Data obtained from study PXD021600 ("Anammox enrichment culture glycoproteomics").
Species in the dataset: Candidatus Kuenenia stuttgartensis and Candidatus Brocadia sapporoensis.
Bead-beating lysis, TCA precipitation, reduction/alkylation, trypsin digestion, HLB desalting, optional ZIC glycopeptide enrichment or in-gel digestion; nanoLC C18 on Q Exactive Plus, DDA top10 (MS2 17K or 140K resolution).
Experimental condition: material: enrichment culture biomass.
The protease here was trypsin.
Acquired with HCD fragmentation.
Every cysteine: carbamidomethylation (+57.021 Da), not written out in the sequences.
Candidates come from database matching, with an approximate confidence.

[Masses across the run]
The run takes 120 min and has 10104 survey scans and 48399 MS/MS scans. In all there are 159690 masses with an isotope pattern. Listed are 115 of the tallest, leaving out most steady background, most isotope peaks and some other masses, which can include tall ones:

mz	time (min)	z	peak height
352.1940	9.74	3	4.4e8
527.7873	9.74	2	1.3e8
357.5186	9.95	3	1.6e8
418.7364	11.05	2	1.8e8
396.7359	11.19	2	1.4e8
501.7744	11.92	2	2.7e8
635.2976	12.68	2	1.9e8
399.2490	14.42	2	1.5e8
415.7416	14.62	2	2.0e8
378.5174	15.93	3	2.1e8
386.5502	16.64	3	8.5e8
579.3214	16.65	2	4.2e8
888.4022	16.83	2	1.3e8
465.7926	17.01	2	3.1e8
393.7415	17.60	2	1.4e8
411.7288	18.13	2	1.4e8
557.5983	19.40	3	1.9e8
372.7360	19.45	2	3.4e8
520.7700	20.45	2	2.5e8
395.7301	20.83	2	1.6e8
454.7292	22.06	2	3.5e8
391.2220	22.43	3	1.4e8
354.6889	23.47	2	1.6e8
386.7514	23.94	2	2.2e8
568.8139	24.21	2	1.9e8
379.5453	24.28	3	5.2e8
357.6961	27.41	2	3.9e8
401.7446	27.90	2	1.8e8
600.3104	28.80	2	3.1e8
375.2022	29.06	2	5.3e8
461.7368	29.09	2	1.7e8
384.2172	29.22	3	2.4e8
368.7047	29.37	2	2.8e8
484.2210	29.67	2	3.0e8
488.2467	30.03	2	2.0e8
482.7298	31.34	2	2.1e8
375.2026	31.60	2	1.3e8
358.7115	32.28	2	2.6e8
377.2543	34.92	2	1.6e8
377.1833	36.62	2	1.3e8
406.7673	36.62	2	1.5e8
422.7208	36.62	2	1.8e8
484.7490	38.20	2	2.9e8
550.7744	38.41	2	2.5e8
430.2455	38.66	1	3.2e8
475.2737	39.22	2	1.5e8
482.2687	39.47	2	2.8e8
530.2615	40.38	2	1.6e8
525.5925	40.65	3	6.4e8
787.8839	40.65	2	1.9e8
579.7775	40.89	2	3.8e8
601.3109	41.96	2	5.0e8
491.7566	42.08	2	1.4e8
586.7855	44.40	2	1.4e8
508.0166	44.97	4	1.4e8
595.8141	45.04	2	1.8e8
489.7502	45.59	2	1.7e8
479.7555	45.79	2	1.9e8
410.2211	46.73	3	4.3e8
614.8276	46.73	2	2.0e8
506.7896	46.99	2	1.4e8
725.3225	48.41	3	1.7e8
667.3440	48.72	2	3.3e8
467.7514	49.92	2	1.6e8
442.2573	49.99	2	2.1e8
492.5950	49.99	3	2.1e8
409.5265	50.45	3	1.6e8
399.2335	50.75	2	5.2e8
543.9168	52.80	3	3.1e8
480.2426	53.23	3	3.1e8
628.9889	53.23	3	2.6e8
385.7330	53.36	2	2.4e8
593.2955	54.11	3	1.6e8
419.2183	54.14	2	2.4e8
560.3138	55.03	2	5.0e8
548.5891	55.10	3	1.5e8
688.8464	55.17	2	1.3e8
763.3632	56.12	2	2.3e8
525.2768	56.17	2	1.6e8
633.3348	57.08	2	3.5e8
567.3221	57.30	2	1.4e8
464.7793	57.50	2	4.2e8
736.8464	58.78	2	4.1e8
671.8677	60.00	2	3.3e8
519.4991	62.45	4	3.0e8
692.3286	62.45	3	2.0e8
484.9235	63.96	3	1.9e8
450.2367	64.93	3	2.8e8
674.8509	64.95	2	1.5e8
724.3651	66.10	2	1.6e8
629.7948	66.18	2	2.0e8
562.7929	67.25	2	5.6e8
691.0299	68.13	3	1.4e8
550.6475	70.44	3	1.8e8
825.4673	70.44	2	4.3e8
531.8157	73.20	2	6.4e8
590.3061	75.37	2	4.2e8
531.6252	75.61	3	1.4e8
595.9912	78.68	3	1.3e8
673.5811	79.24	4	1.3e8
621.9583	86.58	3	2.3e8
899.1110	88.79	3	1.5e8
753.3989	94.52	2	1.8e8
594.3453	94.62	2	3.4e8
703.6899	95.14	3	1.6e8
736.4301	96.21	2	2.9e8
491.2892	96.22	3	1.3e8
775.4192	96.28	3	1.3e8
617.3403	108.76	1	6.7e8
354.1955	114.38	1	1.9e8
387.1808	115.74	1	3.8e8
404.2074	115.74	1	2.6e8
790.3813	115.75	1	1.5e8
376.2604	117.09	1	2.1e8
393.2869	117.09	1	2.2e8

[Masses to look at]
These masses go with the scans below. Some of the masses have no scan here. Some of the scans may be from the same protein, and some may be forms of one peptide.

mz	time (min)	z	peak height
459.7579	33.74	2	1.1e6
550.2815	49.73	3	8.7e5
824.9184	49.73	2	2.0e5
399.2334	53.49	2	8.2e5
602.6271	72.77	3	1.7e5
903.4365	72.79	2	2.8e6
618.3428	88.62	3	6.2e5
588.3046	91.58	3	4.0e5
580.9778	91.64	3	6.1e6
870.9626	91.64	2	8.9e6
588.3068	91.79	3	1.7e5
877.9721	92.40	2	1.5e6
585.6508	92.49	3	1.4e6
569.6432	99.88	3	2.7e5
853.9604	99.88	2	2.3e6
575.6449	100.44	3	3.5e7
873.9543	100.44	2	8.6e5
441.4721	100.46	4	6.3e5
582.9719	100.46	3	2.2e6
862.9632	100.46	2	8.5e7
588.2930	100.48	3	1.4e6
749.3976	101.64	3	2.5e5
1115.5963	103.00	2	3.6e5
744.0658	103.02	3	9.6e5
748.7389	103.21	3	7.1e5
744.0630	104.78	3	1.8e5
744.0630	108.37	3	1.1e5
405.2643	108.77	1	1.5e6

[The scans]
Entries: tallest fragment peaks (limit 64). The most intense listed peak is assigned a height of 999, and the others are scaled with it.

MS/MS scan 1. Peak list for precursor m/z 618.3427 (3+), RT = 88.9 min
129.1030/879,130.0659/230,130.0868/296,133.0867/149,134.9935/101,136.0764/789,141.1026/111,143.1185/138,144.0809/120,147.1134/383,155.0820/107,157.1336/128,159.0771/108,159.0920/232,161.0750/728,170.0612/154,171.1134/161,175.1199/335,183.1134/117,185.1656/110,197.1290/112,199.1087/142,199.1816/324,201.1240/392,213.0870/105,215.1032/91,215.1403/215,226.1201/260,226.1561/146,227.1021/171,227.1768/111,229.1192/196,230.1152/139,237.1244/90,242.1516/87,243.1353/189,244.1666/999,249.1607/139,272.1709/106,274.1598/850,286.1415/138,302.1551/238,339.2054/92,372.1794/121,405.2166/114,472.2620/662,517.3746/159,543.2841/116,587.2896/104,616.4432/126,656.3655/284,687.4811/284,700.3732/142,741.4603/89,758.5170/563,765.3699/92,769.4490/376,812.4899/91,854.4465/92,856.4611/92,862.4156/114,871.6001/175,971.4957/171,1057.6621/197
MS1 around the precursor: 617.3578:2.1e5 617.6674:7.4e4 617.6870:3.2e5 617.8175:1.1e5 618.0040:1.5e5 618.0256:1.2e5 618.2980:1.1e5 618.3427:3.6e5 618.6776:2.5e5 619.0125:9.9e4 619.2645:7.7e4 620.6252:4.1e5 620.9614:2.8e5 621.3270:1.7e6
Sequence: KVAEDLLIDGVLDPMPK 99%
Protein: Hydrazine dehydrogenase (kustc0694, Q1PW30, Kuenenia stuttgartiensis)
Peak assignments:
147.11,y(1)
244.17,y(2)
472.26,y(4)
587.29,y(5)
700.37,y(6)
856.46,y(8)
971.50,y(9)
543.28,b(5)
656.37,b(6)
769.45,b(7)
129.10,y(1)-H2O
130.09,y(1)-NH3
226.16,y(2)-H2O
854.45,y(16)-NH3 2+
141.10,b(3)-H2O 2+
286.14,internal-IDG

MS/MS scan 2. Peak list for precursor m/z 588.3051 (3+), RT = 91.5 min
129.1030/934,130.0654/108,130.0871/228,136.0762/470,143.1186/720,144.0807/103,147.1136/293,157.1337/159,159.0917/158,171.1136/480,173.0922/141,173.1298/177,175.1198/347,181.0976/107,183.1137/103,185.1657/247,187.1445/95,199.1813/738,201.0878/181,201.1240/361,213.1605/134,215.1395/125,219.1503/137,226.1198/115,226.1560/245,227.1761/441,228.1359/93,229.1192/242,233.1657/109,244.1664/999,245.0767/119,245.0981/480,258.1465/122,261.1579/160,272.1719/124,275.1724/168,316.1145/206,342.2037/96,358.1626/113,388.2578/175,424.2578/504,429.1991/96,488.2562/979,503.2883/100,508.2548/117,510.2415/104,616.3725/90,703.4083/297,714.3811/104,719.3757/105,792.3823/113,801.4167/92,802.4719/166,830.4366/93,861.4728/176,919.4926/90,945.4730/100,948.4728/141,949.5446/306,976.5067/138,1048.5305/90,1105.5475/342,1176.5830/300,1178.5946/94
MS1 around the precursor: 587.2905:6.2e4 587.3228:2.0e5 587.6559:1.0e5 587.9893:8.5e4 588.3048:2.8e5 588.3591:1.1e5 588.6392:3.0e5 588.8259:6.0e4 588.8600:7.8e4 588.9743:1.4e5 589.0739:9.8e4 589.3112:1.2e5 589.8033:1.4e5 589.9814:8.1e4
Sequence: VAEDLLIDGVLDPM(ox)PK + a sodium ion in place of a proton (+21.982 Da) (site open) 40%; something unlisted 60%
Protein: Hydrazine dehydrogenase (kustc0694, Q1PW30, Kuenenia stuttgartiensis), if the peptide is right
Peak assignments:
147.11,y(1)
244.17,y(2)
488.26,y(4)
171.11,b(2)
948.47,b(9)
129.10,y(1)-H2O
130.09,y(1)-NH3
226.16,y(2)-H2O
424.26,y(4)-CH4SO
945.47,y(9)-CH4SO
143.12,a(2)
316.11,internal-AED
342.20,internal-DLL
358.16,internal-EDL
429.20,internal-AEDL

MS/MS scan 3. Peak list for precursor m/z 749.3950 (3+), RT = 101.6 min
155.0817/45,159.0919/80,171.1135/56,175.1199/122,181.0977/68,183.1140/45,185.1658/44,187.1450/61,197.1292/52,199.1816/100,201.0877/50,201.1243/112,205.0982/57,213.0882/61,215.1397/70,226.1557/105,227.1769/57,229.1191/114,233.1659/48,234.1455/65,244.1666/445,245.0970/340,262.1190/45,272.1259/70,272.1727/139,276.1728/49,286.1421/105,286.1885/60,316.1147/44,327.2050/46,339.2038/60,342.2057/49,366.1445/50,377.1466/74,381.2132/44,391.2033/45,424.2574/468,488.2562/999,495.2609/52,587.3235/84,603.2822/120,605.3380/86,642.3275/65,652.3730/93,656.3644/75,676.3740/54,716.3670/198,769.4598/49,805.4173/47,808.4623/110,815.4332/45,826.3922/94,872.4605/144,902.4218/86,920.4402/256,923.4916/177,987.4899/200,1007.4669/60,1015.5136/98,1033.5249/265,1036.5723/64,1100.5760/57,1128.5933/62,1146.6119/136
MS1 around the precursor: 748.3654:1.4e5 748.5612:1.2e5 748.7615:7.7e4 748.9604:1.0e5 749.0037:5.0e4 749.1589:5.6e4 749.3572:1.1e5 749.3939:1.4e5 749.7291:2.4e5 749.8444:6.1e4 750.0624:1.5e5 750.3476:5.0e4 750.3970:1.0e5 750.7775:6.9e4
Sequence: ETFKVAEDLLIDGVLDPM(ox)PK 99%
Protein: Hydrazine dehydrogenase (kustc0694, Q1PW30, Kuenenia stuttgartiensis)
Peak assignments:
244.17,y(2)
391.20,y(3)
488.26,y(4)
603.28,y(5)
716.37,y(6)
815.43,y(7)
872.46,y(8)
987.49,y(9)
1100.58,y(10)
605.34,b(5)
676.37,b(6)
805.42,b(7)
920.44,b(8)
1033.52,b(9)
1146.61,b(10)
226.16,y(2)-H2O
327.21,y(3)-CH4SO
424.26,y(4)-CH4SO
652.37,y(6)-CH4SO
808.46,y(8)-CH4SO
923.49,y(9)-CH4SO
1036.57,y(10)-CH4SO
213.09,b(2)-H2O
587.32,b(5)-H2O
902.42,b(8)-H2O
1015.51,b(9)-H2O
1128.59,b(10)-H2O
171.11,internal-VA
199.18,internal-LL-CO
201.09,internal-AE
201.12,internal-DL-CO
227.18,internal-LL
229.12,internal-DL
245.10,internal-PM(ox)
272.13,internal-DGV
276.17,internal-FK
286.14,internal-IDG
316.11,internal-AED
342.21,internal-DLL

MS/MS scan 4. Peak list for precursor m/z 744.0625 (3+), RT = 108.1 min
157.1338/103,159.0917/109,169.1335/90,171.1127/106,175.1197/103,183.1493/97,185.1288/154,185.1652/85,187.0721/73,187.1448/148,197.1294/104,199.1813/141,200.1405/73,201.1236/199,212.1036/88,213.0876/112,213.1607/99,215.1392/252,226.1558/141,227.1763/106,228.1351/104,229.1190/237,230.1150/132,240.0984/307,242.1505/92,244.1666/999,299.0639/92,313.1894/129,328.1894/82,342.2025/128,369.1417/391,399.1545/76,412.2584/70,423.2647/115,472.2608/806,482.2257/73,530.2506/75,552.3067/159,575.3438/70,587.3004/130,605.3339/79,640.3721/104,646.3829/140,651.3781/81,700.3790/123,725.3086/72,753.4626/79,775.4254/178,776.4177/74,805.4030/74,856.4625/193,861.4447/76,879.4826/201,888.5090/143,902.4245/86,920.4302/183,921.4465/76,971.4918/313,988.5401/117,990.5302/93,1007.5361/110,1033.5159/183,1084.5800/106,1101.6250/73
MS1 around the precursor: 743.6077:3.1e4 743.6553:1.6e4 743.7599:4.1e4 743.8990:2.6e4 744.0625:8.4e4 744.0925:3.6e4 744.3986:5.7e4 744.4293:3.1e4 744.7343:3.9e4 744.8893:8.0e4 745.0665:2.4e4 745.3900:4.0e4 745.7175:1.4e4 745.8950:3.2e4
Compared with scan 3, this peptide measures about 16.00 Da lighter. The peaks in common include scan 3's b(5), b(7), b(8), b(9) and y(2). Moved by the same mass: scan 3's y(4) to 472.26, y(6) to 700.38, y(8) to 856.46, y(9) to 971.49, y(10) to 1084.58.
Sequence: ETFKVAEDLLIDGVLDPMPK 99%
Protein: Hydrazine dehydrogenase (kustc0694, Q1PW30, Kuenenia stuttgartiensis)
Peak assignments:
244.17,y(2)
472.26,y(4)
700.38,y(6)
856.46,y(8)
971.49,y(9)
1084.58,y(10)
605.33,b(5)
805.40,b(7)
920.43,b(8)
1033.52,b(9)
226.16,y(2)-H2O
213.09,b(2)-H2O
902.42,b(8)-H2O
328.19,internal-VLD
342.20,internal-DLL

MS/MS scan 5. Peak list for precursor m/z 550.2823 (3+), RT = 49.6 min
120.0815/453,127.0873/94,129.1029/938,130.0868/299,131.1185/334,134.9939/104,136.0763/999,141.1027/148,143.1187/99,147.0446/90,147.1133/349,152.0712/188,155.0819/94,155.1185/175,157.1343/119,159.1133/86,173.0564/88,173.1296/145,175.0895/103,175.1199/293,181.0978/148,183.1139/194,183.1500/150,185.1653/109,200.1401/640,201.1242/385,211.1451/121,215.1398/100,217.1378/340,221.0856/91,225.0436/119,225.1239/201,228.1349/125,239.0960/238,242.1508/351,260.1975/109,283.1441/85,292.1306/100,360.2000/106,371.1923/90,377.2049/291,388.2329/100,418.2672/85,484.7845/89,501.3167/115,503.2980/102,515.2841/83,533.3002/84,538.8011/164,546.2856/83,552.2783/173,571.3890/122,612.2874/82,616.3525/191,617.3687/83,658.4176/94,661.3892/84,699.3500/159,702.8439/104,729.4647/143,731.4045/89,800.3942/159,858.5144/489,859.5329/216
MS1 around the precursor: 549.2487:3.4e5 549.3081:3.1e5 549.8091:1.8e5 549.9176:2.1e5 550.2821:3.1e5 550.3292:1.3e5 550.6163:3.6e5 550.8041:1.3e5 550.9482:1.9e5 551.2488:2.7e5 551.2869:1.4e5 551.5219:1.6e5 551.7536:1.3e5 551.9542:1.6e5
Sequence: NLQAMDESVKDASLK 99%
Protein: Hydrazine dehydrogenase (kustc0694, Q1PW30, Kuenenia stuttgartiensis)
Peak assignments:
147.11,y(1)
260.20,y(2)
418.27,y(4)
533.30,y(5)
661.39,y(6)
546.29,y(10) 2+
228.13,b(2)
129.10,y(1)-H2O
130.09,y(1)-NH3
201.12,y(4)-NH3 2+
515.28,y(5)-H2O
702.84,y(13)-NH3 2+
200.14,a(2)

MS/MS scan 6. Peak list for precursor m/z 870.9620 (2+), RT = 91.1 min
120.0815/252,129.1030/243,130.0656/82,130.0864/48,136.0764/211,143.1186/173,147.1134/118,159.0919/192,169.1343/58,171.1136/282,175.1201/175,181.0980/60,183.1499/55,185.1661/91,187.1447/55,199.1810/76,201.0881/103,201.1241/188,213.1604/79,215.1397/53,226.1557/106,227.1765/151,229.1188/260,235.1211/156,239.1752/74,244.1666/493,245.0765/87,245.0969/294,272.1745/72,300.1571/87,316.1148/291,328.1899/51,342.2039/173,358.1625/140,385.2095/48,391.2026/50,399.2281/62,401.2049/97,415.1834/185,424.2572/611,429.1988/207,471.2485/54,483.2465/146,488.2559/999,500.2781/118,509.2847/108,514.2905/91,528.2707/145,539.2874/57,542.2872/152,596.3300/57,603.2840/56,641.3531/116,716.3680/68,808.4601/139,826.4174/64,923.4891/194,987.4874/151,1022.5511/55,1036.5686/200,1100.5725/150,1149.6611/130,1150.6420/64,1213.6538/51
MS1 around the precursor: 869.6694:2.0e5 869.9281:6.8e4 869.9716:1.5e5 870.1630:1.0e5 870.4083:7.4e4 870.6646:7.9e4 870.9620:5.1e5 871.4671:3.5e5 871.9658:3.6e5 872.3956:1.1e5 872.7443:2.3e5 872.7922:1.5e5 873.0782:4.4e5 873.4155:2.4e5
Against scan 3, the neutral mass is about 505.25 Da lighter. Shared peaks include scan 3's y(2), y(3), y(4), y(5), y(6), y(9) and y(10). Shifted by that mass: scan 3's b(7) to 300.16 (b(3) here), b(8) to 415.18 (b(4) here), b(9) to 528.27 (b(5) here), b(10) to 641.35 (b(6) here).
Sequence: VAEDLLIDGVLDPM(ox)PK 99%
Protein: Hydrazine dehydrogenase (kustc0694, Q1PW30, Kuenenia stuttgartiensis)
Peak assignments:
147.11,y(1)
244.17,y(2)
391.20,y(3)
488.26,y(4)
603.28,y(5)
716.37,y(6)
987.49,y(9)
1100.57,y(10)
1213.65,y(11)
171.11,b(2)
300.16,b(3)
415.18,b(4)
528.27,b(5)
641.35,b(6)
129.10,y(1)-H2O
130.09,y(1)-NH3
226.16,y(2)-H2O
424.26,y(4)-CH4SO
539.29,y(5)-CH4SO
808.46,y(8)-CH4SO
923.49,y(9)-CH4SO
1036.57,y(10)-CH4SO
1149.66,y(11)-CH4SO
143.12,a(2)
316.11,internal-AED
328.19,internal-VLD
342.20,internal-DLL
358.16,internal-EDL
385.21,internal-IDGV
399.23,internal-LIDG
429.20,internal-AEDL
471.25,internal-EDLL

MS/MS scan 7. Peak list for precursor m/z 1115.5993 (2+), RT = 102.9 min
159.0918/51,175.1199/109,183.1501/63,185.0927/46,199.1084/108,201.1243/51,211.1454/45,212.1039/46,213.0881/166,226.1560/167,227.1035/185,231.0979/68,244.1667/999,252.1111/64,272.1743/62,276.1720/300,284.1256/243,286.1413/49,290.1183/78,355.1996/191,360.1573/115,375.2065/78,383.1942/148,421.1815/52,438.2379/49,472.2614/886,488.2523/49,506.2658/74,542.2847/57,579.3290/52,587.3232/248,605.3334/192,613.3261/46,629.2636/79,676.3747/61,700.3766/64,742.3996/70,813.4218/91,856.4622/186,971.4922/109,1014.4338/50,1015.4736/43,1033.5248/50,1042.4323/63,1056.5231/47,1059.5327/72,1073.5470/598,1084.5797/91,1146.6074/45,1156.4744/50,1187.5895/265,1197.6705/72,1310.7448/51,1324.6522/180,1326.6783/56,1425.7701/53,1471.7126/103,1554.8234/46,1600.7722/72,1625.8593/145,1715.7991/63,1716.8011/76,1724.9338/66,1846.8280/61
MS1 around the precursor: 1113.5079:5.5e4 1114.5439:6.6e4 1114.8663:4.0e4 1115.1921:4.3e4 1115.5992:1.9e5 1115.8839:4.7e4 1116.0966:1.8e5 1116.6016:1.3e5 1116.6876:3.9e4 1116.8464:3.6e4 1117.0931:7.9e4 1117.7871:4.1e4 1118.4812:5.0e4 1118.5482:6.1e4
Same neutral mass as scan 4, at another charge, but 5 min earlier. The peaks in common include scan 4's b(5), b(9), y(2), y(4), y(6), y(8), y(9) and y(10).
Sequence: ETFKVAEDLLIDGVLDPMPK 90%
Protein: Hydrazine dehydrogenase (kustc0694, Q1PW30, Kuenenia stuttgartiensis)
Peak assignments:
244.17,y(2)
375.21,y(3)
472.26,y(4)
700.38,y(6)
856.46,y(8)
971.49,y(9)
1084.58,y(10)
1197.67,y(11)
1310.74,y(12)
1425.77,y(13)
1554.82,y(14)
1625.86,y(15)
813.42,y(15) 2+
1724.93,y(16)
231.10,b(2)
506.27,b(4)
605.33,b(5)
676.37,b(6)
1033.52,b(9)
1146.61,b(10)
226.16,y(2)-H2O
213.09,b(2)-H2O
360.16,b(3)-H2O
488.25,b(4)-H2O
587.32,b(5)-H2O
276.17,internal-FK
286.14,internal-IDG

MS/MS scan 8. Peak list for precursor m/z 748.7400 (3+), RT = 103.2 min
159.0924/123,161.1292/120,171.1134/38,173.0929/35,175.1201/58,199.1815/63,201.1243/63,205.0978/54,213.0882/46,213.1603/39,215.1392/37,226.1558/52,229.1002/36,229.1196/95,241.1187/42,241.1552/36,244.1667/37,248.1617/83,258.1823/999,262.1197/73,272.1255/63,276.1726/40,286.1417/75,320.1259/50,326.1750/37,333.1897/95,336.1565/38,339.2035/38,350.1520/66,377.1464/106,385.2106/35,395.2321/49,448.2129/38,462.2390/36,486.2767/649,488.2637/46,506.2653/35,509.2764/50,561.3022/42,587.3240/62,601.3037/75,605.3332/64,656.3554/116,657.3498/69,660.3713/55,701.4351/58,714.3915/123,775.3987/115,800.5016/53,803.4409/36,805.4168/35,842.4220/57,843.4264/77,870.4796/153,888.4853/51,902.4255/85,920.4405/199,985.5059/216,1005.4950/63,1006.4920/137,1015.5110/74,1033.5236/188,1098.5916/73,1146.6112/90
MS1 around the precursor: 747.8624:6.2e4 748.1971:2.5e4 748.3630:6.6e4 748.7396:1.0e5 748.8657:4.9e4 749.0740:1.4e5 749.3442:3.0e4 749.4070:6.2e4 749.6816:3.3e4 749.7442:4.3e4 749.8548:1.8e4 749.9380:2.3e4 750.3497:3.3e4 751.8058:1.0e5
Sequence: unassigned

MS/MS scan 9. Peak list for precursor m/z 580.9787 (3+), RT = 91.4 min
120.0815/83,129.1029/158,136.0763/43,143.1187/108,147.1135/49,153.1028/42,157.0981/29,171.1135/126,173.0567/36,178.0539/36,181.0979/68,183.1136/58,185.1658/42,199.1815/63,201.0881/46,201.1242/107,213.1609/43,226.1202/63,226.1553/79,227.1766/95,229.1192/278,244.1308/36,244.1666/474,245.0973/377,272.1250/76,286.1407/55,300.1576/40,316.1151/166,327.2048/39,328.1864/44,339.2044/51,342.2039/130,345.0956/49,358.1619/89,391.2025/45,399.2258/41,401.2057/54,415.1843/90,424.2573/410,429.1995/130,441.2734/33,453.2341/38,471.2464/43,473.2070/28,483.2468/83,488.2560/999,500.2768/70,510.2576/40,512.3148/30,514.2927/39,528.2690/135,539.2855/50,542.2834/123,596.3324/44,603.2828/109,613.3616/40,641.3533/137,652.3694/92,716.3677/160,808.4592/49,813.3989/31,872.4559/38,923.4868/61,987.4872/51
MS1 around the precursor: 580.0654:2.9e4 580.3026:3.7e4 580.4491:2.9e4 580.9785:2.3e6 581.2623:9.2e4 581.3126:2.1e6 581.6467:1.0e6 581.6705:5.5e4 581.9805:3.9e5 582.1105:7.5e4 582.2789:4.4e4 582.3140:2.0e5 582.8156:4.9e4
Same neutral mass as scan 6, in a different charge state and at about the same time. The peaks in common include that scan's b(6), y(1), y(2), y(3), y(4), y(5), y(6) and y(9).
Sequence: VAEDLLIDGVLDPM(ox)PK 99%
Protein: Hydrazine dehydrogenase (kustc0694, Q1PW30, Kuenenia stuttgartiensis)
Peak assignments:
147.11,y(1)
244.17,y(2)
391.20,y(3)
488.26,y(4)
603.28,y(5)
716.37,y(6)
872.46,y(8)
987.49,y(9)
171.11,b(2)
300.16,b(3)
415.18,b(4)
528.27,b(5)
641.35,b(6)
129.10,y(1)-H2O
226.16,y(2)-H2O
327.20,y(3)-CH4SO
424.26,y(4)-CH4SO
539.29,y(5)-CH4SO
652.37,y(6)-CH4SO
808.46,y(8)-CH4SO
923.49,y(9)-CH4SO
153.10,b(2)-H2O
510.26,b(5)-H2O
143.12,a(2)
500.28,a(5)
613.36,a(6)
157.10,internal-GV
173.06,internal-DG
185.17,internal-VL-CO
199.18,internal-LL-CO
201.09,internal-AE
201.12,internal-DL-CO
213.16,internal-VL
227.18,internal-LL
229.12,internal-DL
245.10,internal-PM(ox)
272.13,internal-DGV
286.14,internal-IDG
316.12,internal-AED
328.19,internal-VLD
342.20,internal-DLL
358.16,internal-EDL
399.23,internal-LIDG
429.20,internal-AEDL
471.25,internal-EDLL
473.21,internal-LDPM(ox)

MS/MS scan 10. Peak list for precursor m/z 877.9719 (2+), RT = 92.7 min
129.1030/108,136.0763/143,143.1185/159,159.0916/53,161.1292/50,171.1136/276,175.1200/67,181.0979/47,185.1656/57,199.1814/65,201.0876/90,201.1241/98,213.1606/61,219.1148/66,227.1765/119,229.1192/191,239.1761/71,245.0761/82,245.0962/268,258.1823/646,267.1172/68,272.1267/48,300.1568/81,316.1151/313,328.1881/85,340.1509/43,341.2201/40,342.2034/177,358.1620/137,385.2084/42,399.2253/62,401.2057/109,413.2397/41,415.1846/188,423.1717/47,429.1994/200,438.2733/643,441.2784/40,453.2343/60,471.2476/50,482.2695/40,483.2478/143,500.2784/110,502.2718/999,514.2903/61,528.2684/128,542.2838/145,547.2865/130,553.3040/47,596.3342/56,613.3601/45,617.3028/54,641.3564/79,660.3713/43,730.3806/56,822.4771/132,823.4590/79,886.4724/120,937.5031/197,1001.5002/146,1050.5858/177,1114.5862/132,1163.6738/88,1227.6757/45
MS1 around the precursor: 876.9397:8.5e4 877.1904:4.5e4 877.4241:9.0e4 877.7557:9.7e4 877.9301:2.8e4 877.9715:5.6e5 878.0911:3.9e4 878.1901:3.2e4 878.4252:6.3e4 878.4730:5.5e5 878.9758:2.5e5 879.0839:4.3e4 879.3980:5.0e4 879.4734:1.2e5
Sequence: unidentified

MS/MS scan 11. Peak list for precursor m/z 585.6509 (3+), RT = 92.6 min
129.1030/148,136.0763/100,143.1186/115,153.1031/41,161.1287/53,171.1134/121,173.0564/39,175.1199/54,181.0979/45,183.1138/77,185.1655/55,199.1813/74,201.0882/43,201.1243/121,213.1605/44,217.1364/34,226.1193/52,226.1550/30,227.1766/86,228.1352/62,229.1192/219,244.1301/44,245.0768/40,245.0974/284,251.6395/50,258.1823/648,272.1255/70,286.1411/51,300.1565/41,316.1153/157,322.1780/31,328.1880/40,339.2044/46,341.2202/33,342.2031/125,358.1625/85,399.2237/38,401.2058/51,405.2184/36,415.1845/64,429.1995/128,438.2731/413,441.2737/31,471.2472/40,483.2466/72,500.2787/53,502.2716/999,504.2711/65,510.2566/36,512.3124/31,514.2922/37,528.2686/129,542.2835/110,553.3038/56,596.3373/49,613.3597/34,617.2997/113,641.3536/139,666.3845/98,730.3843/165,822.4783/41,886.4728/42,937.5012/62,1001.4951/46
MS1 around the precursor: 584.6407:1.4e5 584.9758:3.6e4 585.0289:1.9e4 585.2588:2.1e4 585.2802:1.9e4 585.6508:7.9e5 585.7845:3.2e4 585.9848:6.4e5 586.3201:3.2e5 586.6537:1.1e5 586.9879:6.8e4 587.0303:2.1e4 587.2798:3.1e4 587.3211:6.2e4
Sequence: no confident match

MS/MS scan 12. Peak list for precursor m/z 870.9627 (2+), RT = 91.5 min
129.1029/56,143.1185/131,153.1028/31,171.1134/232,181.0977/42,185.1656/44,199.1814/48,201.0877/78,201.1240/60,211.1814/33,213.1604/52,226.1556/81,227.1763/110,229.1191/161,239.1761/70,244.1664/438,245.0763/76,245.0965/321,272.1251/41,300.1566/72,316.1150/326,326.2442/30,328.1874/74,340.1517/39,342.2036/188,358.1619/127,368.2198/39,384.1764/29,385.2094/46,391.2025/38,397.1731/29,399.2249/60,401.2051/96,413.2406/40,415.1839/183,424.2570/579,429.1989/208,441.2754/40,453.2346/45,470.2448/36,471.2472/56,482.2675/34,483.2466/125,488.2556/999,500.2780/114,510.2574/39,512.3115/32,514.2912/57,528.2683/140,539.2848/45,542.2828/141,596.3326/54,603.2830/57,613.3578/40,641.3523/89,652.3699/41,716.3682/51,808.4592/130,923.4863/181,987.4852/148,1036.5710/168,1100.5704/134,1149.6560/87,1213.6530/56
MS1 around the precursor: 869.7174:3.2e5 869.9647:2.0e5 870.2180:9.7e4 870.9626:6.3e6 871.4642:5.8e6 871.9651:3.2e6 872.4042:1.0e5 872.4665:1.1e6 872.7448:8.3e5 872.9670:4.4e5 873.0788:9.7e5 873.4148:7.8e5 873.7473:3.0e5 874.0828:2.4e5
The same precursor as scan 6 and at about the same time. Recurring here: scan 6's y(2), y(3), y(4), y(5), y(6), y(9), y(10) and y(11).
Sequence: VAEDLLIDGVLDPM(ox)PK 99%
Protein: Hydrazine dehydrogenase (kustc0694, Q1PW30, Kuenenia stuttgartiensis)
Peak assignments:
244.17,y(2)
391.20,y(3)
488.26,y(4)
603.28,y(5)
716.37,y(6)
987.49,y(9)
1100.57,y(10)
1213.65,y(11)
171.11,b(2)
300.16,b(3)
415.18,b(4)
528.27,b(5)
641.35,b(6)
129.10,y(1)-H2O
226.16,y(2)-H2O
424.26,y(4)-CH4SO
470.24,y(4)-H2O
539.28,y(5)-CH4SO
652.37,y(6)-CH4SO
808.46,y(8)-CH4SO
923.49,y(9)-CH4SO
1036.57,y(10)-CH4SO
1149.66,y(11)-CH4SO
153.10,b(2)-H2O
397.17,b(4)-H2O
510.26,b(5)-H2O
143.12,a(2)
613.36,a(6)
185.17,internal-VL-CO
199.18,internal-LL-CO
201.09,internal-AE
201.12,internal-DL-CO
213.16,internal-VL
227.18,internal-LL
229.12,internal-DL
245.08,internal-ED
245.10,internal-PM(ox)
272.13,internal-DGV
316.12,internal-AED
328.19,internal-VLD
340.15,internal-EDL-H2O
342.20,internal-DLL
358.16,internal-EDL
385.21,internal-IDGV
399.22,internal-LIDG
429.20,internal-AEDL
471.25,internal-EDLL

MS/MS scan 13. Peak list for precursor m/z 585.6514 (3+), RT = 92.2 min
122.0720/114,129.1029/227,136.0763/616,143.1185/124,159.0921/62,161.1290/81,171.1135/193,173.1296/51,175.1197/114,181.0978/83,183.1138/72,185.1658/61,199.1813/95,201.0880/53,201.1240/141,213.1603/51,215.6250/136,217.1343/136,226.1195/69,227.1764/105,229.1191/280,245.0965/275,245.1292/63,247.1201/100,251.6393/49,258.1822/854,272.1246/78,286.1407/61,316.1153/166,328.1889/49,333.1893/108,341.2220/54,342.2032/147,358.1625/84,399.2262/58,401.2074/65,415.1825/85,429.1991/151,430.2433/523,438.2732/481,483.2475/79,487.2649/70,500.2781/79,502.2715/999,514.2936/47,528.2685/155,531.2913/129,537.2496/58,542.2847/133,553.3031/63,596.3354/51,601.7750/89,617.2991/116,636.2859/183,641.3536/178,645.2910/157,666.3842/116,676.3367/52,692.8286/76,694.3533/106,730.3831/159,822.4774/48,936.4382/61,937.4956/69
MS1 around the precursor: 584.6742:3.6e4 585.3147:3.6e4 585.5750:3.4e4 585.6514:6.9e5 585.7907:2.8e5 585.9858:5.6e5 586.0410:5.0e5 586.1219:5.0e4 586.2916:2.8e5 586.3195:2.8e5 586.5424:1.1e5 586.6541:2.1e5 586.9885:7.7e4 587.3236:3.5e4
Sequence: no reliable match

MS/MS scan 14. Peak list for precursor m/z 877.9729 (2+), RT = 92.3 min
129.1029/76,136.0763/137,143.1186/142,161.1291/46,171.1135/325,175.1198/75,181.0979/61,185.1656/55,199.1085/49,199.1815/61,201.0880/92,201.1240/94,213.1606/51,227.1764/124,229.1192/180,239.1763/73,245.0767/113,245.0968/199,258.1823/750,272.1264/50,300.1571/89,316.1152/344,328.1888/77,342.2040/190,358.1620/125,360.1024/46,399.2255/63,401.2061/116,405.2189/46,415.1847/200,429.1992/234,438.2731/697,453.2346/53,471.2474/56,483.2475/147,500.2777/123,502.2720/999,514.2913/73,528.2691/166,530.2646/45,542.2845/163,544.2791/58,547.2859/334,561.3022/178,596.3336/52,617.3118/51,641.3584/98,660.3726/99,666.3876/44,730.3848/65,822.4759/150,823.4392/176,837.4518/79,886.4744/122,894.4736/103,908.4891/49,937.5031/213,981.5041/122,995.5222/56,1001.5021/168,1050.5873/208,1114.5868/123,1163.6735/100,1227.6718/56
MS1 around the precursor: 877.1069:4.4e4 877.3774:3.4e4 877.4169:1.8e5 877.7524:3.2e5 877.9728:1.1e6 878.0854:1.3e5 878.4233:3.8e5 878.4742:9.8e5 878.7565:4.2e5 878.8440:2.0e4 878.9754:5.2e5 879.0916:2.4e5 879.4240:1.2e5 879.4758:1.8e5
Sequence: unknown

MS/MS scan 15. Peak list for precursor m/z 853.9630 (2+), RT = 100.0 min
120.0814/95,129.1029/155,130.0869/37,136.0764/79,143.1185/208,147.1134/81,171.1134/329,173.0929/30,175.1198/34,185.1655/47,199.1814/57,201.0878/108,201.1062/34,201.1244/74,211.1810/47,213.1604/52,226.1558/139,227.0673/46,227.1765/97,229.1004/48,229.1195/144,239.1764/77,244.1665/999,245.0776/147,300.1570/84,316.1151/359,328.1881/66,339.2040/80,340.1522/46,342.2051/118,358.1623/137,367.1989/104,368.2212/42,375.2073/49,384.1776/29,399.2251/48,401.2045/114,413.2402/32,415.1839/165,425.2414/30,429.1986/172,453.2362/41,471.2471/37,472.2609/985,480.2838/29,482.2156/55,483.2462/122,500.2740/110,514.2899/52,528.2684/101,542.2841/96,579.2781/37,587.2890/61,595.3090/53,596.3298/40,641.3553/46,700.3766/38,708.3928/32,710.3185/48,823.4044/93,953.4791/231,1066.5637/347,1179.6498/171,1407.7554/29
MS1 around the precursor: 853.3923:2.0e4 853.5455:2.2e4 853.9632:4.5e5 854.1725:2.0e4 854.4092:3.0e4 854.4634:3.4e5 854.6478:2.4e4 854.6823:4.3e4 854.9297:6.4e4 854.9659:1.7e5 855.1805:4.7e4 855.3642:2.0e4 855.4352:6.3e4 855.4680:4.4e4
Relative to scan 6, this peptide measures about 34.00 Da lighter. Shared peaks include scan 6's b(2), b(3), b(4), b(5), b(6), y(1) and y(2). Moved by the same mass: scan 6's y(9) to 953.48, y(10) to 1066.56, y(11) to 1179.65.
Sequence: VAEDLLID(-h2o)GVLDPMPK 85%; something unlisted 15%
Protein: Hydrazine dehydrogenase (kustc0694, Q1PW30, Kuenenia stuttgartiensis)
Peak assignments:
147.11,y(1)
244.17,y(2)
375.21,y(3)
472.26,y(4)
587.29,y(5)
700.38,y(6)
953.48,y(9)
1066.56,y(10)
1179.65,y(11)
1407.76,y(13)
171.11,b(2)
300.16,b(3)
415.18,b(4)
528.27,b(5)
641.36,b(6)
129.10,y(1)-H2O
130.09,y(1)-NH3
226.16,y(2)-H2O
143.12,a(2)
500.27,a(5)
173.09,internal-AE-CO
185.17,internal-VL-CO
199.18,internal-LL-CO
201.09,internal-AE
201.11,internal-PM-CO
201.12,internal-DL-CO
213.16,internal-VL
227.07,internal-ED-H2O
227.18,internal-LL
229.10,internal-PM
229.12,internal-DL
245.08,internal-ED
316.12,internal-AED
328.19,internal-VLD
340.15,internal-EDL-H2O
342.21,internal-DLL
358.16,internal-EDL
367.20,internal-ID(-h2o)GV
425.24,internal-VLDP
429.20,internal-AEDL
471.25,internal-EDLL

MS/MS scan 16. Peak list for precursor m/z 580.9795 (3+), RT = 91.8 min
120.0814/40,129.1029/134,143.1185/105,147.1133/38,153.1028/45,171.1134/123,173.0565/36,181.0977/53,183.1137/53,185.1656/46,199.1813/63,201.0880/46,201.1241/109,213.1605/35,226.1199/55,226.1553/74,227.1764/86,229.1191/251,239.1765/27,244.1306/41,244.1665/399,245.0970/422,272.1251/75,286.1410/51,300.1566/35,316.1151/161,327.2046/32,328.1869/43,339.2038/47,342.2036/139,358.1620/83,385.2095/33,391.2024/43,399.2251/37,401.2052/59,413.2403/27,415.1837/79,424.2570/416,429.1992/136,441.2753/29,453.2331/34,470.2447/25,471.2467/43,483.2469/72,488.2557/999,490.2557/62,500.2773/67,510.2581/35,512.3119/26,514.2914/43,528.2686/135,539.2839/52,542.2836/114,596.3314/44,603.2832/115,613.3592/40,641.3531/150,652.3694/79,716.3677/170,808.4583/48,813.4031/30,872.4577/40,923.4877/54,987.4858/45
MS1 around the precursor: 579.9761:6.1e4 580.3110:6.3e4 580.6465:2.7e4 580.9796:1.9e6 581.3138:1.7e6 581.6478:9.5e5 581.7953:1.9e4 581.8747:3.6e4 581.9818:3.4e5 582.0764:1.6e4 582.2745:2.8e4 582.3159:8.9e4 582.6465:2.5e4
Same precursor as scan 9 and at about the same time. Shared peaks include that scan's y(1), y(2), y(3), y(4), y(5), y(6), y(8) and y(9).
Sequence: VAEDLLIDGVLDPM(ox)PK 99%
Protein: Hydrazine dehydrogenase (kustc0694, Q1PW30, Kuenenia stuttgartiensis)
Peak assignments:
147.11,y(1)
244.17,y(2)
391.20,y(3)
488.26,y(4)
603.28,y(5)
716.37,y(6)
872.46,y(8)
987.49,y(9)
171.11,b(2)
300.16,b(3)
415.18,b(4)
528.27,b(5)
641.35,b(6)
129.10,y(1)-H2O
226.16,y(2)-H2O
327.20,y(3)-CH4SO
424.26,y(4)-CH4SO
470.24,y(4)-H2O
539.28,y(5)-CH4SO
652.37,y(6)-CH4SO
808.46,y(8)-CH4SO
923.49,y(9)-CH4SO
153.10,b(2)-H2O
510.26,b(5)-H2O
143.12,a(2)
500.28,a(5)
613.36,a(6)
173.06,internal-DG
185.17,internal-VL-CO
199.18,internal-LL-CO
201.09,internal-AE
201.12,internal-DL-CO
213.16,internal-VL
227.18,internal-LL
229.12,internal-DL
245.10,internal-PM(ox)
272.13,internal-DGV
286.14,internal-IDG
316.12,internal-AED
328.19,internal-VLD
342.20,internal-DLL
358.16,internal-EDL
385.21,internal-IDGV
399.23,internal-LIDG
429.20,internal-AEDL
471.25,internal-EDLL

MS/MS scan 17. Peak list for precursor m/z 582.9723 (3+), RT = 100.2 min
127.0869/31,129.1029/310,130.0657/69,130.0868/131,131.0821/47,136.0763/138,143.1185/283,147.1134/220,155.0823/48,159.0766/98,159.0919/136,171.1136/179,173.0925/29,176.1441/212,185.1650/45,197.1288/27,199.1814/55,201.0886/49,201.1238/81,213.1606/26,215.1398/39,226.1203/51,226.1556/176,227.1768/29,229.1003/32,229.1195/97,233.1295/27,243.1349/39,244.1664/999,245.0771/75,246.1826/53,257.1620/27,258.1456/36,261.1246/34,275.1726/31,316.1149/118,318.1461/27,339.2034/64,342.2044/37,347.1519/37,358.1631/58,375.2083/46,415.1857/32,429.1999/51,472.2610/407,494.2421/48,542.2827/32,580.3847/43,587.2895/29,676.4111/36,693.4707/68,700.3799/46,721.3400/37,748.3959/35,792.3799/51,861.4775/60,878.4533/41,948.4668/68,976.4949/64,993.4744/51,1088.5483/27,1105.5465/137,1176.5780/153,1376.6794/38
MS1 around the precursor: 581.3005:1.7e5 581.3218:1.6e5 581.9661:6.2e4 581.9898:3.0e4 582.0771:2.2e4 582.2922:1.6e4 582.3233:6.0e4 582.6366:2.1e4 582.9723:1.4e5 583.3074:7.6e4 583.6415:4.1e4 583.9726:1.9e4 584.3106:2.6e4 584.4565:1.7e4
Against scan 16, this peptide measures about 5.98 Da heavier. The peaks in common include scan 16's b(2), b(4), y(1) and y(2). Shifted by that mass: scan 16's y(9) to 993.47.
Sequence: VAEDLLIDGVLDPMPK with a sodium ion in place of a proton (+21.982 Da) (unlocalised) 90%
Protein: Hydrazine dehydrogenase (kustc0694, Q1PW30, Kuenenia stuttgartiensis)
Peak assignments:
147.11,y(1)
244.17,y(2)
375.21,y(3)
472.26,y(4)
587.29,y(5)
700.38,y(6)
993.47,y(9)
171.11,b(2)
415.19,b(4)
948.47,b(9)
129.10,y(1)-H2O
130.09,y(1)-NH3
226.16,y(2)-H2O
1088.55,y(10)-H2O
143.12,a(2)
173.09,internal-AE-CO
185.17,internal-VL-CO
199.18,internal-LL-CO
201.09,internal-AE
201.12,internal-DL-CO
213.16,internal-VL
227.18,internal-LL
229.10,internal-PM
229.12,internal-DL
245.08,internal-ED
316.11,internal-AED
342.20,internal-DLL
358.16,internal-EDL
429.20,internal-AEDL

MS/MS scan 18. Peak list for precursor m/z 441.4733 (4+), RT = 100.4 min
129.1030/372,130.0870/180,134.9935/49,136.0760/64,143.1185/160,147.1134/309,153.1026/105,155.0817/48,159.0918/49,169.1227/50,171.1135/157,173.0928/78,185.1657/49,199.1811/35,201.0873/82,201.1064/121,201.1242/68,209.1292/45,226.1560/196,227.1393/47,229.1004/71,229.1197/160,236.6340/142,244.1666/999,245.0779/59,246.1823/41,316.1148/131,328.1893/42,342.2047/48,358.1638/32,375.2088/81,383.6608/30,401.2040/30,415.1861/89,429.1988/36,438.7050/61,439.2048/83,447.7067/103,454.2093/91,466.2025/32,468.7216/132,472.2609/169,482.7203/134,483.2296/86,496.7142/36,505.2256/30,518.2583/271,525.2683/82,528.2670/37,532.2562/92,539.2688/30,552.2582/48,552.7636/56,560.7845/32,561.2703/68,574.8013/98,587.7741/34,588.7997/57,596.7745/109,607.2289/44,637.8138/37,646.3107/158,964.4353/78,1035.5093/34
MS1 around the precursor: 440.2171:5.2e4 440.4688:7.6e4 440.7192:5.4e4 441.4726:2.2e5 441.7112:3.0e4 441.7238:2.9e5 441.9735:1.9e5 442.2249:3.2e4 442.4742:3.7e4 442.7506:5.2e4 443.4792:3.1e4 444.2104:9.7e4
Compared with scan 17, this peptide measures about 15.97 Da heavier. Shared peaks include that scan's b(2), b(4), y(1), y(2), y(3) and y(4). Shifted by that mass: that scan's b(9) to 964.44.
Sequence: VAEDLLIDGVLDPMPK plus a calcium ion in place of two protons (+37.947 Da), site not determined 90%
Protein: Hydrazine dehydrogenase (kustc0694, Q1PW30, Kuenenia stuttgartiensis)
Peak assignments:
147.11,y(1)
244.17,y(2)
375.21,y(3)
472.26,y(4)
236.63,y(4) 2+
505.23,y(9) 2+
171.11,b(2)
415.19,b(4)
528.27,b(5)
964.44,b(9)
129.10,y(1)-H2O
130.09,y(1)-NH3
226.16,y(2)-H2O
227.14,y(2)-NH3
496.71,y(9)-NH3 2+
552.76,y(10)-H2O 2+
153.10,b(2)-H2O
143.12,a(2)
173.09,internal-AE-CO
201.09,internal-AE
201.11,internal-PM-CO
201.12,internal-DL-CO
229.10,internal-PM
229.12,internal-DL
245.08,internal-ED
316.11,internal-AED
328.19,internal-VLD
342.20,internal-DLL
358.16,internal-EDL
429.20,internal-AEDL

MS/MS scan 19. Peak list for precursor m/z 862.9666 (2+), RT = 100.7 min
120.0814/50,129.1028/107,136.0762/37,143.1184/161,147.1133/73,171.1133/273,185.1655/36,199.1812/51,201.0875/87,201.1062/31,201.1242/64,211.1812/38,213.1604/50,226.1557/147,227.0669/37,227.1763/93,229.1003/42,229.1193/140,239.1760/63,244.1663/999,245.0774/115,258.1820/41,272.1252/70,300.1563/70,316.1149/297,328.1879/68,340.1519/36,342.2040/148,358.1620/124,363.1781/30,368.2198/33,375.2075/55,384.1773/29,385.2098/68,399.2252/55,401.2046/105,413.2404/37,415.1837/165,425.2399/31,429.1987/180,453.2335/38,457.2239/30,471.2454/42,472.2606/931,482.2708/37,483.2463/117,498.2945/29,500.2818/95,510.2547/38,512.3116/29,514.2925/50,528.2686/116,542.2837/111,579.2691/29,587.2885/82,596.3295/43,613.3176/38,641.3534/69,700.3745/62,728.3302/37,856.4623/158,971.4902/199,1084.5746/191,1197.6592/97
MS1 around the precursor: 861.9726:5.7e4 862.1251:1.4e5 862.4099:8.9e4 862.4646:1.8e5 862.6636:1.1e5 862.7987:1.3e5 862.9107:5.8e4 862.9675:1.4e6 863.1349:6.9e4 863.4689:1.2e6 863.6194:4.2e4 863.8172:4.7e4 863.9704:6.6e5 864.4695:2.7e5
Relative to scan 6, this peptide measures about 15.99 Da lighter. Recurring here: scan 6's b(2), b(3), b(4), b(5), b(6), y(1) and y(2). Shifted by that mass: scan 6's y(3) to 375.21, y(4) to 472.26, y(5) to 587.29, y(6) to 700.37, y(9) to 971.49.
Sequence: VAEDLLIDGVLDPMPK 99%
Protein: Hydrazine dehydrogenase (kustc0694, Q1PW30, Kuenenia stuttgartiensis)
Peak assignments:
147.11,y(1)
244.17,y(2)
375.21,y(3)
472.26,y(4)
587.29,y(5)
700.37,y(6)
856.46,y(8)
971.49,y(9)
1084.57,y(10)
1197.66,y(11)
171.11,b(2)
300.16,b(3)
415.18,b(4)
528.27,b(5)
641.35,b(6)
129.10,y(1)-H2O
226.16,y(2)-H2O
510.25,b(5)-H2O
143.12,a(2)
185.17,internal-VL-CO
199.18,internal-LL-CO
201.09,internal-AE
201.11,internal-PM-CO
201.12,internal-DL-CO
213.16,internal-VL
227.07,internal-ED-H2O
227.18,internal-LL
229.10,internal-PM
229.12,internal-DL
245.08,internal-ED
272.13,internal-DGV
316.11,internal-AED
328.19,internal-VLD
340.15,internal-EDL-H2O
342.20,internal-DLL
358.16,internal-EDL
385.21,internal-IDGV
399.23,internal-LIDG
425.24,internal-VLDP
429.20,internal-AEDL
471.25,internal-EDLL

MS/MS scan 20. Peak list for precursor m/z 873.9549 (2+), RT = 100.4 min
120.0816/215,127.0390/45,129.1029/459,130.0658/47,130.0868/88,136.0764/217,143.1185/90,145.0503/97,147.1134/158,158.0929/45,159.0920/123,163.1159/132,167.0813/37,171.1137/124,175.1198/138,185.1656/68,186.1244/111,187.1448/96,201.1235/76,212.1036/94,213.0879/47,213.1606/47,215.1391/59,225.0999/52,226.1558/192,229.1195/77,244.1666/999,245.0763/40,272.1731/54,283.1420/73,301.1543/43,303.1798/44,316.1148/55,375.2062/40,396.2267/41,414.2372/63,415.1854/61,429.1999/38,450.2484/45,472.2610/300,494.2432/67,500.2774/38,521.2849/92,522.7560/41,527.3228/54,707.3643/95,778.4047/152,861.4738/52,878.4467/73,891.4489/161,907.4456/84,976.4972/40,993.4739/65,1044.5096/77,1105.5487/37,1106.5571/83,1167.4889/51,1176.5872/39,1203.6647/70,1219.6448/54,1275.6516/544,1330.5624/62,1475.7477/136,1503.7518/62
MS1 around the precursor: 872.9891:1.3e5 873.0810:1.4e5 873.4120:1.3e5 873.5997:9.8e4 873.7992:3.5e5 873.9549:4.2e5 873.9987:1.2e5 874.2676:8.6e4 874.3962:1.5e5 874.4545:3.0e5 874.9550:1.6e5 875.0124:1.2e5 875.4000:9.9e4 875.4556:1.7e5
The same neutral mass as scan 17, in a different charge state and at about the same time. The peaks in common include that scan's b(2), b(4), y(1), y(2), y(3), y(4) and y(9).
Sequence: VAEDLLIDGVLDPMPK and a sodium ion in place of a proton (+21.982 Da), position not fixed by the fragments 90%
Protein: Hydrazine dehydrogenase (kustc0694, Q1PW30, Kuenenia stuttgartiensis)
Peak assignments:
147.11,y(1)
244.17,y(2)
375.21,y(3)
472.26,y(4)
993.47,y(9)
1106.56,y(10)
1219.64,y(11)
171.11,b(2)
415.19,b(4)
891.45,b(8)
1275.65,b(12)
1503.75,b(14)
129.10,y(1)-H2O
130.09,y(1)-NH3
226.16,y(2)-H2O
143.12,a(2)
1475.75,a(14)
185.17,internal-VL-CO
201.12,internal-DL-CO
213.09,internal-DP
213.16,internal-VL
229.12,internal-DL
245.08,internal-ED
316.11,internal-AED
429.20,internal-AEDL

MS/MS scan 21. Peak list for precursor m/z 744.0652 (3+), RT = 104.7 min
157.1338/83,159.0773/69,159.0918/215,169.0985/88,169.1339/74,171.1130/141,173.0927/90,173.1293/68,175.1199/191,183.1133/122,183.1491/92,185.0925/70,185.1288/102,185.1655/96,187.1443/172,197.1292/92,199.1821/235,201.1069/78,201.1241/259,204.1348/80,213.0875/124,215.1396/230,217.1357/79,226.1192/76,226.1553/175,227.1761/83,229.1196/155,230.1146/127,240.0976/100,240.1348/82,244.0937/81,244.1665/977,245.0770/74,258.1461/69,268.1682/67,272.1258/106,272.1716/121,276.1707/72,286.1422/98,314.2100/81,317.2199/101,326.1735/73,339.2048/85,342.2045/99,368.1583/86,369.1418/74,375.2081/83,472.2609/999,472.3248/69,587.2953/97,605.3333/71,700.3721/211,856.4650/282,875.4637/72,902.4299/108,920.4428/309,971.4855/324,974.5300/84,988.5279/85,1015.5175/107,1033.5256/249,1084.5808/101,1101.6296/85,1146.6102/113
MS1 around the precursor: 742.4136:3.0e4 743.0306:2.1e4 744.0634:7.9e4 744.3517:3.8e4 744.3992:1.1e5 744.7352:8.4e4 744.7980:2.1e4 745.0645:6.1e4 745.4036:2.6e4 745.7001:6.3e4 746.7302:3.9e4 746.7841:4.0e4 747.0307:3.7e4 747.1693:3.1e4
Same precursor as scan 4, but 3 min earlier. Shared peaks include scan 4's b(8), b(9), y(2), y(4), y(6), y(8), y(9) and y(10).
Sequence: ETFKVAEDLLIDGVLDPMPK 99%
Protein: Hydrazine dehydrogenase (kustc0694, Q1PW30, Kuenenia stuttgartiensis)
Peak assignments:
244.17,y(2)
375.21,y(3)
472.26,y(4)
700.37,y(6)
856.47,y(8)
971.49,y(9)
1084.58,y(10)
605.33,b(5)
920.44,b(8)
1033.53,b(9)
1146.61,b(10)
226.16,y(2)-H2O
213.09,b(2)-H2O
902.43,b(8)-H2O
1015.52,b(9)-H2O
171.11,internal-VA
199.18,internal-LL-CO
201.12,internal-DL-CO
227.18,internal-LL
229.12,internal-DL
245.08,internal-ED
272.13,internal-DGV
276.17,internal-FK
286.14,internal-IDG
326.17,internal-LDP
342.20,internal-DLL

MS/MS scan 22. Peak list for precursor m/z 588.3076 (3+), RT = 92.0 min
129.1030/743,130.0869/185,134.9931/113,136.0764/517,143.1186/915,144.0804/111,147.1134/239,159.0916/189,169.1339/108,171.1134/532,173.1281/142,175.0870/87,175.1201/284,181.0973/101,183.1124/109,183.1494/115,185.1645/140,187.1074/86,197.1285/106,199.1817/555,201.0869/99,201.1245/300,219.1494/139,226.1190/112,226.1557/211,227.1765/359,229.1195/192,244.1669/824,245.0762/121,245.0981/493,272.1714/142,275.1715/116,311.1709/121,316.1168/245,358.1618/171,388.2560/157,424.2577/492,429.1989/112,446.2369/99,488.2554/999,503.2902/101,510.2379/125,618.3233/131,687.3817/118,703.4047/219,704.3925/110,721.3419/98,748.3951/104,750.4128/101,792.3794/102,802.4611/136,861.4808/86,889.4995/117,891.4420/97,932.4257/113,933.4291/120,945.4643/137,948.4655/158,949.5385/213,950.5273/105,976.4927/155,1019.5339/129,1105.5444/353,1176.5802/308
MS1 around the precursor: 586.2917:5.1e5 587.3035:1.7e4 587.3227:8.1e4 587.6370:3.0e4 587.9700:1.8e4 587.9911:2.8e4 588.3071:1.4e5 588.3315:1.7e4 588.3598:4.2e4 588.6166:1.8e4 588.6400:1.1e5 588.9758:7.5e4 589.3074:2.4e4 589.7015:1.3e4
Sequence: VAEDLLIDGVLDPM(ox)PK with a sodium ion in place of a proton (+21.982 Da) (unlocalised) 40%; something unlisted 60%
Protein: Hydrazine dehydrogenase (kustc0694, Q1PW30, Kuenenia stuttgartiensis), if the peptide is right
Peak assignments:
147.11,y(1)
244.17,y(2)
488.26,y(4)
618.32,y(11) 2+
171.11,b(2)
891.44,b(8)
948.47,b(9)
129.10,y(1)-H2O
130.09,y(1)-NH3
226.16,y(2)-H2O
424.26,y(4)-CH4SO
945.46,y(9)-CH4SO
143.12,a(2)
316.12,internal-AED
358.16,internal-EDL
429.20,internal-AEDL

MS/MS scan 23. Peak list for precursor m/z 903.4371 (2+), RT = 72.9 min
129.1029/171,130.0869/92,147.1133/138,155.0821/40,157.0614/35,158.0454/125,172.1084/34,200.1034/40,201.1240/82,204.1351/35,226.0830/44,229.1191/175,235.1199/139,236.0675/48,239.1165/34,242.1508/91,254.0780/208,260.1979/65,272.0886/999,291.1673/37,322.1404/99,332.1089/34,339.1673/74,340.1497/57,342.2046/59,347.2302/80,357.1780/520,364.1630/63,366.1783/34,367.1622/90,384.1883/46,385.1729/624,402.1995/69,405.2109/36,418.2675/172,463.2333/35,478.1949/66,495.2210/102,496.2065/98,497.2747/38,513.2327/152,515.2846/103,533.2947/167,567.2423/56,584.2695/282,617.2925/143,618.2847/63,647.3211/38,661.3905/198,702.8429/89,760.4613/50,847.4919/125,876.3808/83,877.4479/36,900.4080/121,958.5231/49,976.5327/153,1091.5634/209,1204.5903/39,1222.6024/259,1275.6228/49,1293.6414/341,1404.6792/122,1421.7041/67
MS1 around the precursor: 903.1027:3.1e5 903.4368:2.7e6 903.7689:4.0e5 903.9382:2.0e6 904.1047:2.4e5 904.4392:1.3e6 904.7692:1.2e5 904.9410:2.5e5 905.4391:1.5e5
Compared with scan 5, the neutral mass is about 157.03 Da heavier. Shared peaks include scan 5's y(1), y(2), y(4), y(5) and y(6). Shifted by that mass: scan 5's b(2) to 385.17 (b(3) here).
Sequence: (fo)-ENLQAMDESVKDASLK 90%
Protein: Hydrazine dehydrogenase (kustc0694, Q1PW30, Kuenenia stuttgartiensis)
Peak assignments:
147.11,y(1)
260.20,y(2)
347.23,y(3)
418.27,y(4)
533.29,y(5)
661.39,y(6)
760.46,y(7)
847.49,y(8)
976.53,y(9)
1091.56,y(10)
1222.60,y(11)
1293.64,y(12)
647.32,y(12) 2+
1421.70,y(13)
158.05,b(1)
272.09,b(2)
385.17,b(3)
513.23,b(4)
584.27,b(5)
129.10,y(1)-H2O
130.09,y(1)-NH3
515.28,y(5)-H2O
958.52,y(9)-H2O
1204.59,y(11)-H2O
1275.62,y(12)-H2O
1404.68,y(13)-NH3
702.84,y(13)-NH3 2+
254.08,b(2)-H2O
367.16,b(3)-H2O
495.22,b(4)-H2O
496.21,b(4)-NH3
567.24,b(5)-NH3
357.18,a(3)
172.11,internal-QA-CO
200.10,internal-QA
201.12,internal-SL
242.15,internal-LQ
332.11,internal-DES
402.20,internal-KDAS

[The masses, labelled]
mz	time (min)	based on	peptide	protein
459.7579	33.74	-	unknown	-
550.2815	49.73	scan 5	NLQAMDESVKDASLK	kustc0694
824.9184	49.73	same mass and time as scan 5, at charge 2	NLQAMDESVKDASLK	kustc0694
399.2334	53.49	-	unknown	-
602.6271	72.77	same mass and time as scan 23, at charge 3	(fo)-ENLQAMDESVKDASLK	kustc0694
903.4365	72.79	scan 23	(fo)-ENLQAMDESVKDASLK	kustc0694
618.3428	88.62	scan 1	KVAEDLLIDGVLDPMPK	kustc0694
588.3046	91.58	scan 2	VAEDLLIDGVLDPM(ox)PK plus a sodium ion in place of a proton (+21.982 Da), site not determined (only a guess)	kustc0694, if the peptide is right
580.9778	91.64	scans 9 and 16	VAEDLLIDGVLDPM(ox)PK	kustc0694
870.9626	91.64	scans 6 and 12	VAEDLLIDGVLDPM(ox)PK	kustc0694
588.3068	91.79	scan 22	VAEDLLIDGVLDPM(ox)PK, carrying a sodium ion in place of a proton (+21.982 Da) at an undetermined site (only a guess)	kustc0694, if the peptide is right
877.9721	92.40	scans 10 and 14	unknown	-
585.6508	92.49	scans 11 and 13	unknown	-
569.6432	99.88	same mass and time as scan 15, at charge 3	VAEDLLID(-h2o)GVLDPMPK	kustc0694
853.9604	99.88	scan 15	VAEDLLID(-h2o)GVLDPMPK	kustc0694
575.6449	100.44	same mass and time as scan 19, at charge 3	VAEDLLIDGVLDPMPK	kustc0694
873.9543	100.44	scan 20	VAEDLLIDGVLDPMPK plus a sodium ion in place of a proton (+21.982 Da), site not determined	kustc0694
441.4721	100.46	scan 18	VAEDLLIDGVLDPMPK with a calcium ion in place of two protons (+37.947 Da); the site is not settled	kustc0694
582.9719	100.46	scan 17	VAEDLLIDGVLDPMPK + a sodium ion in place of a proton (+21.982 Da) (site open)	kustc0694
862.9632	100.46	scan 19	VAEDLLIDGVLDPMPK	kustc0694
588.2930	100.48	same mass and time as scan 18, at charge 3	VAEDLLIDGVLDPMPK plus a calcium ion in place of two protons (+37.947 Da), site not determined	kustc0694
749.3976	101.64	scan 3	ETFKVAEDLLIDGVLDPM(ox)PK	kustc0694
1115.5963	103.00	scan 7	ETFKVAEDLLIDGVLDPMPK	kustc0694
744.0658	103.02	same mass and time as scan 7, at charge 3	ETFKVAEDLLIDGVLDPMPK	kustc0694
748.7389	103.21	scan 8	unknown	-
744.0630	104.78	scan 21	ETFKVAEDLLIDGVLDPMPK	kustc0694
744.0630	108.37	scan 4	ETFKVAEDLLIDGVLDPMPK	kustc0694
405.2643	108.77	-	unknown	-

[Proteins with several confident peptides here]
- Scans 1, 3, 4, 5, 6, 7, 9, 12, 15, 16, 17, 18, 19, 20, 21 and 23: 5 peptides of Hydrazine dehydrogenase (kustc0694, Q1PW30, Kuenenia stuttgartiensis). These scans cover residues 353-368 and 371-390 of its 582 residues. Scans 2 and 22 may belong here too.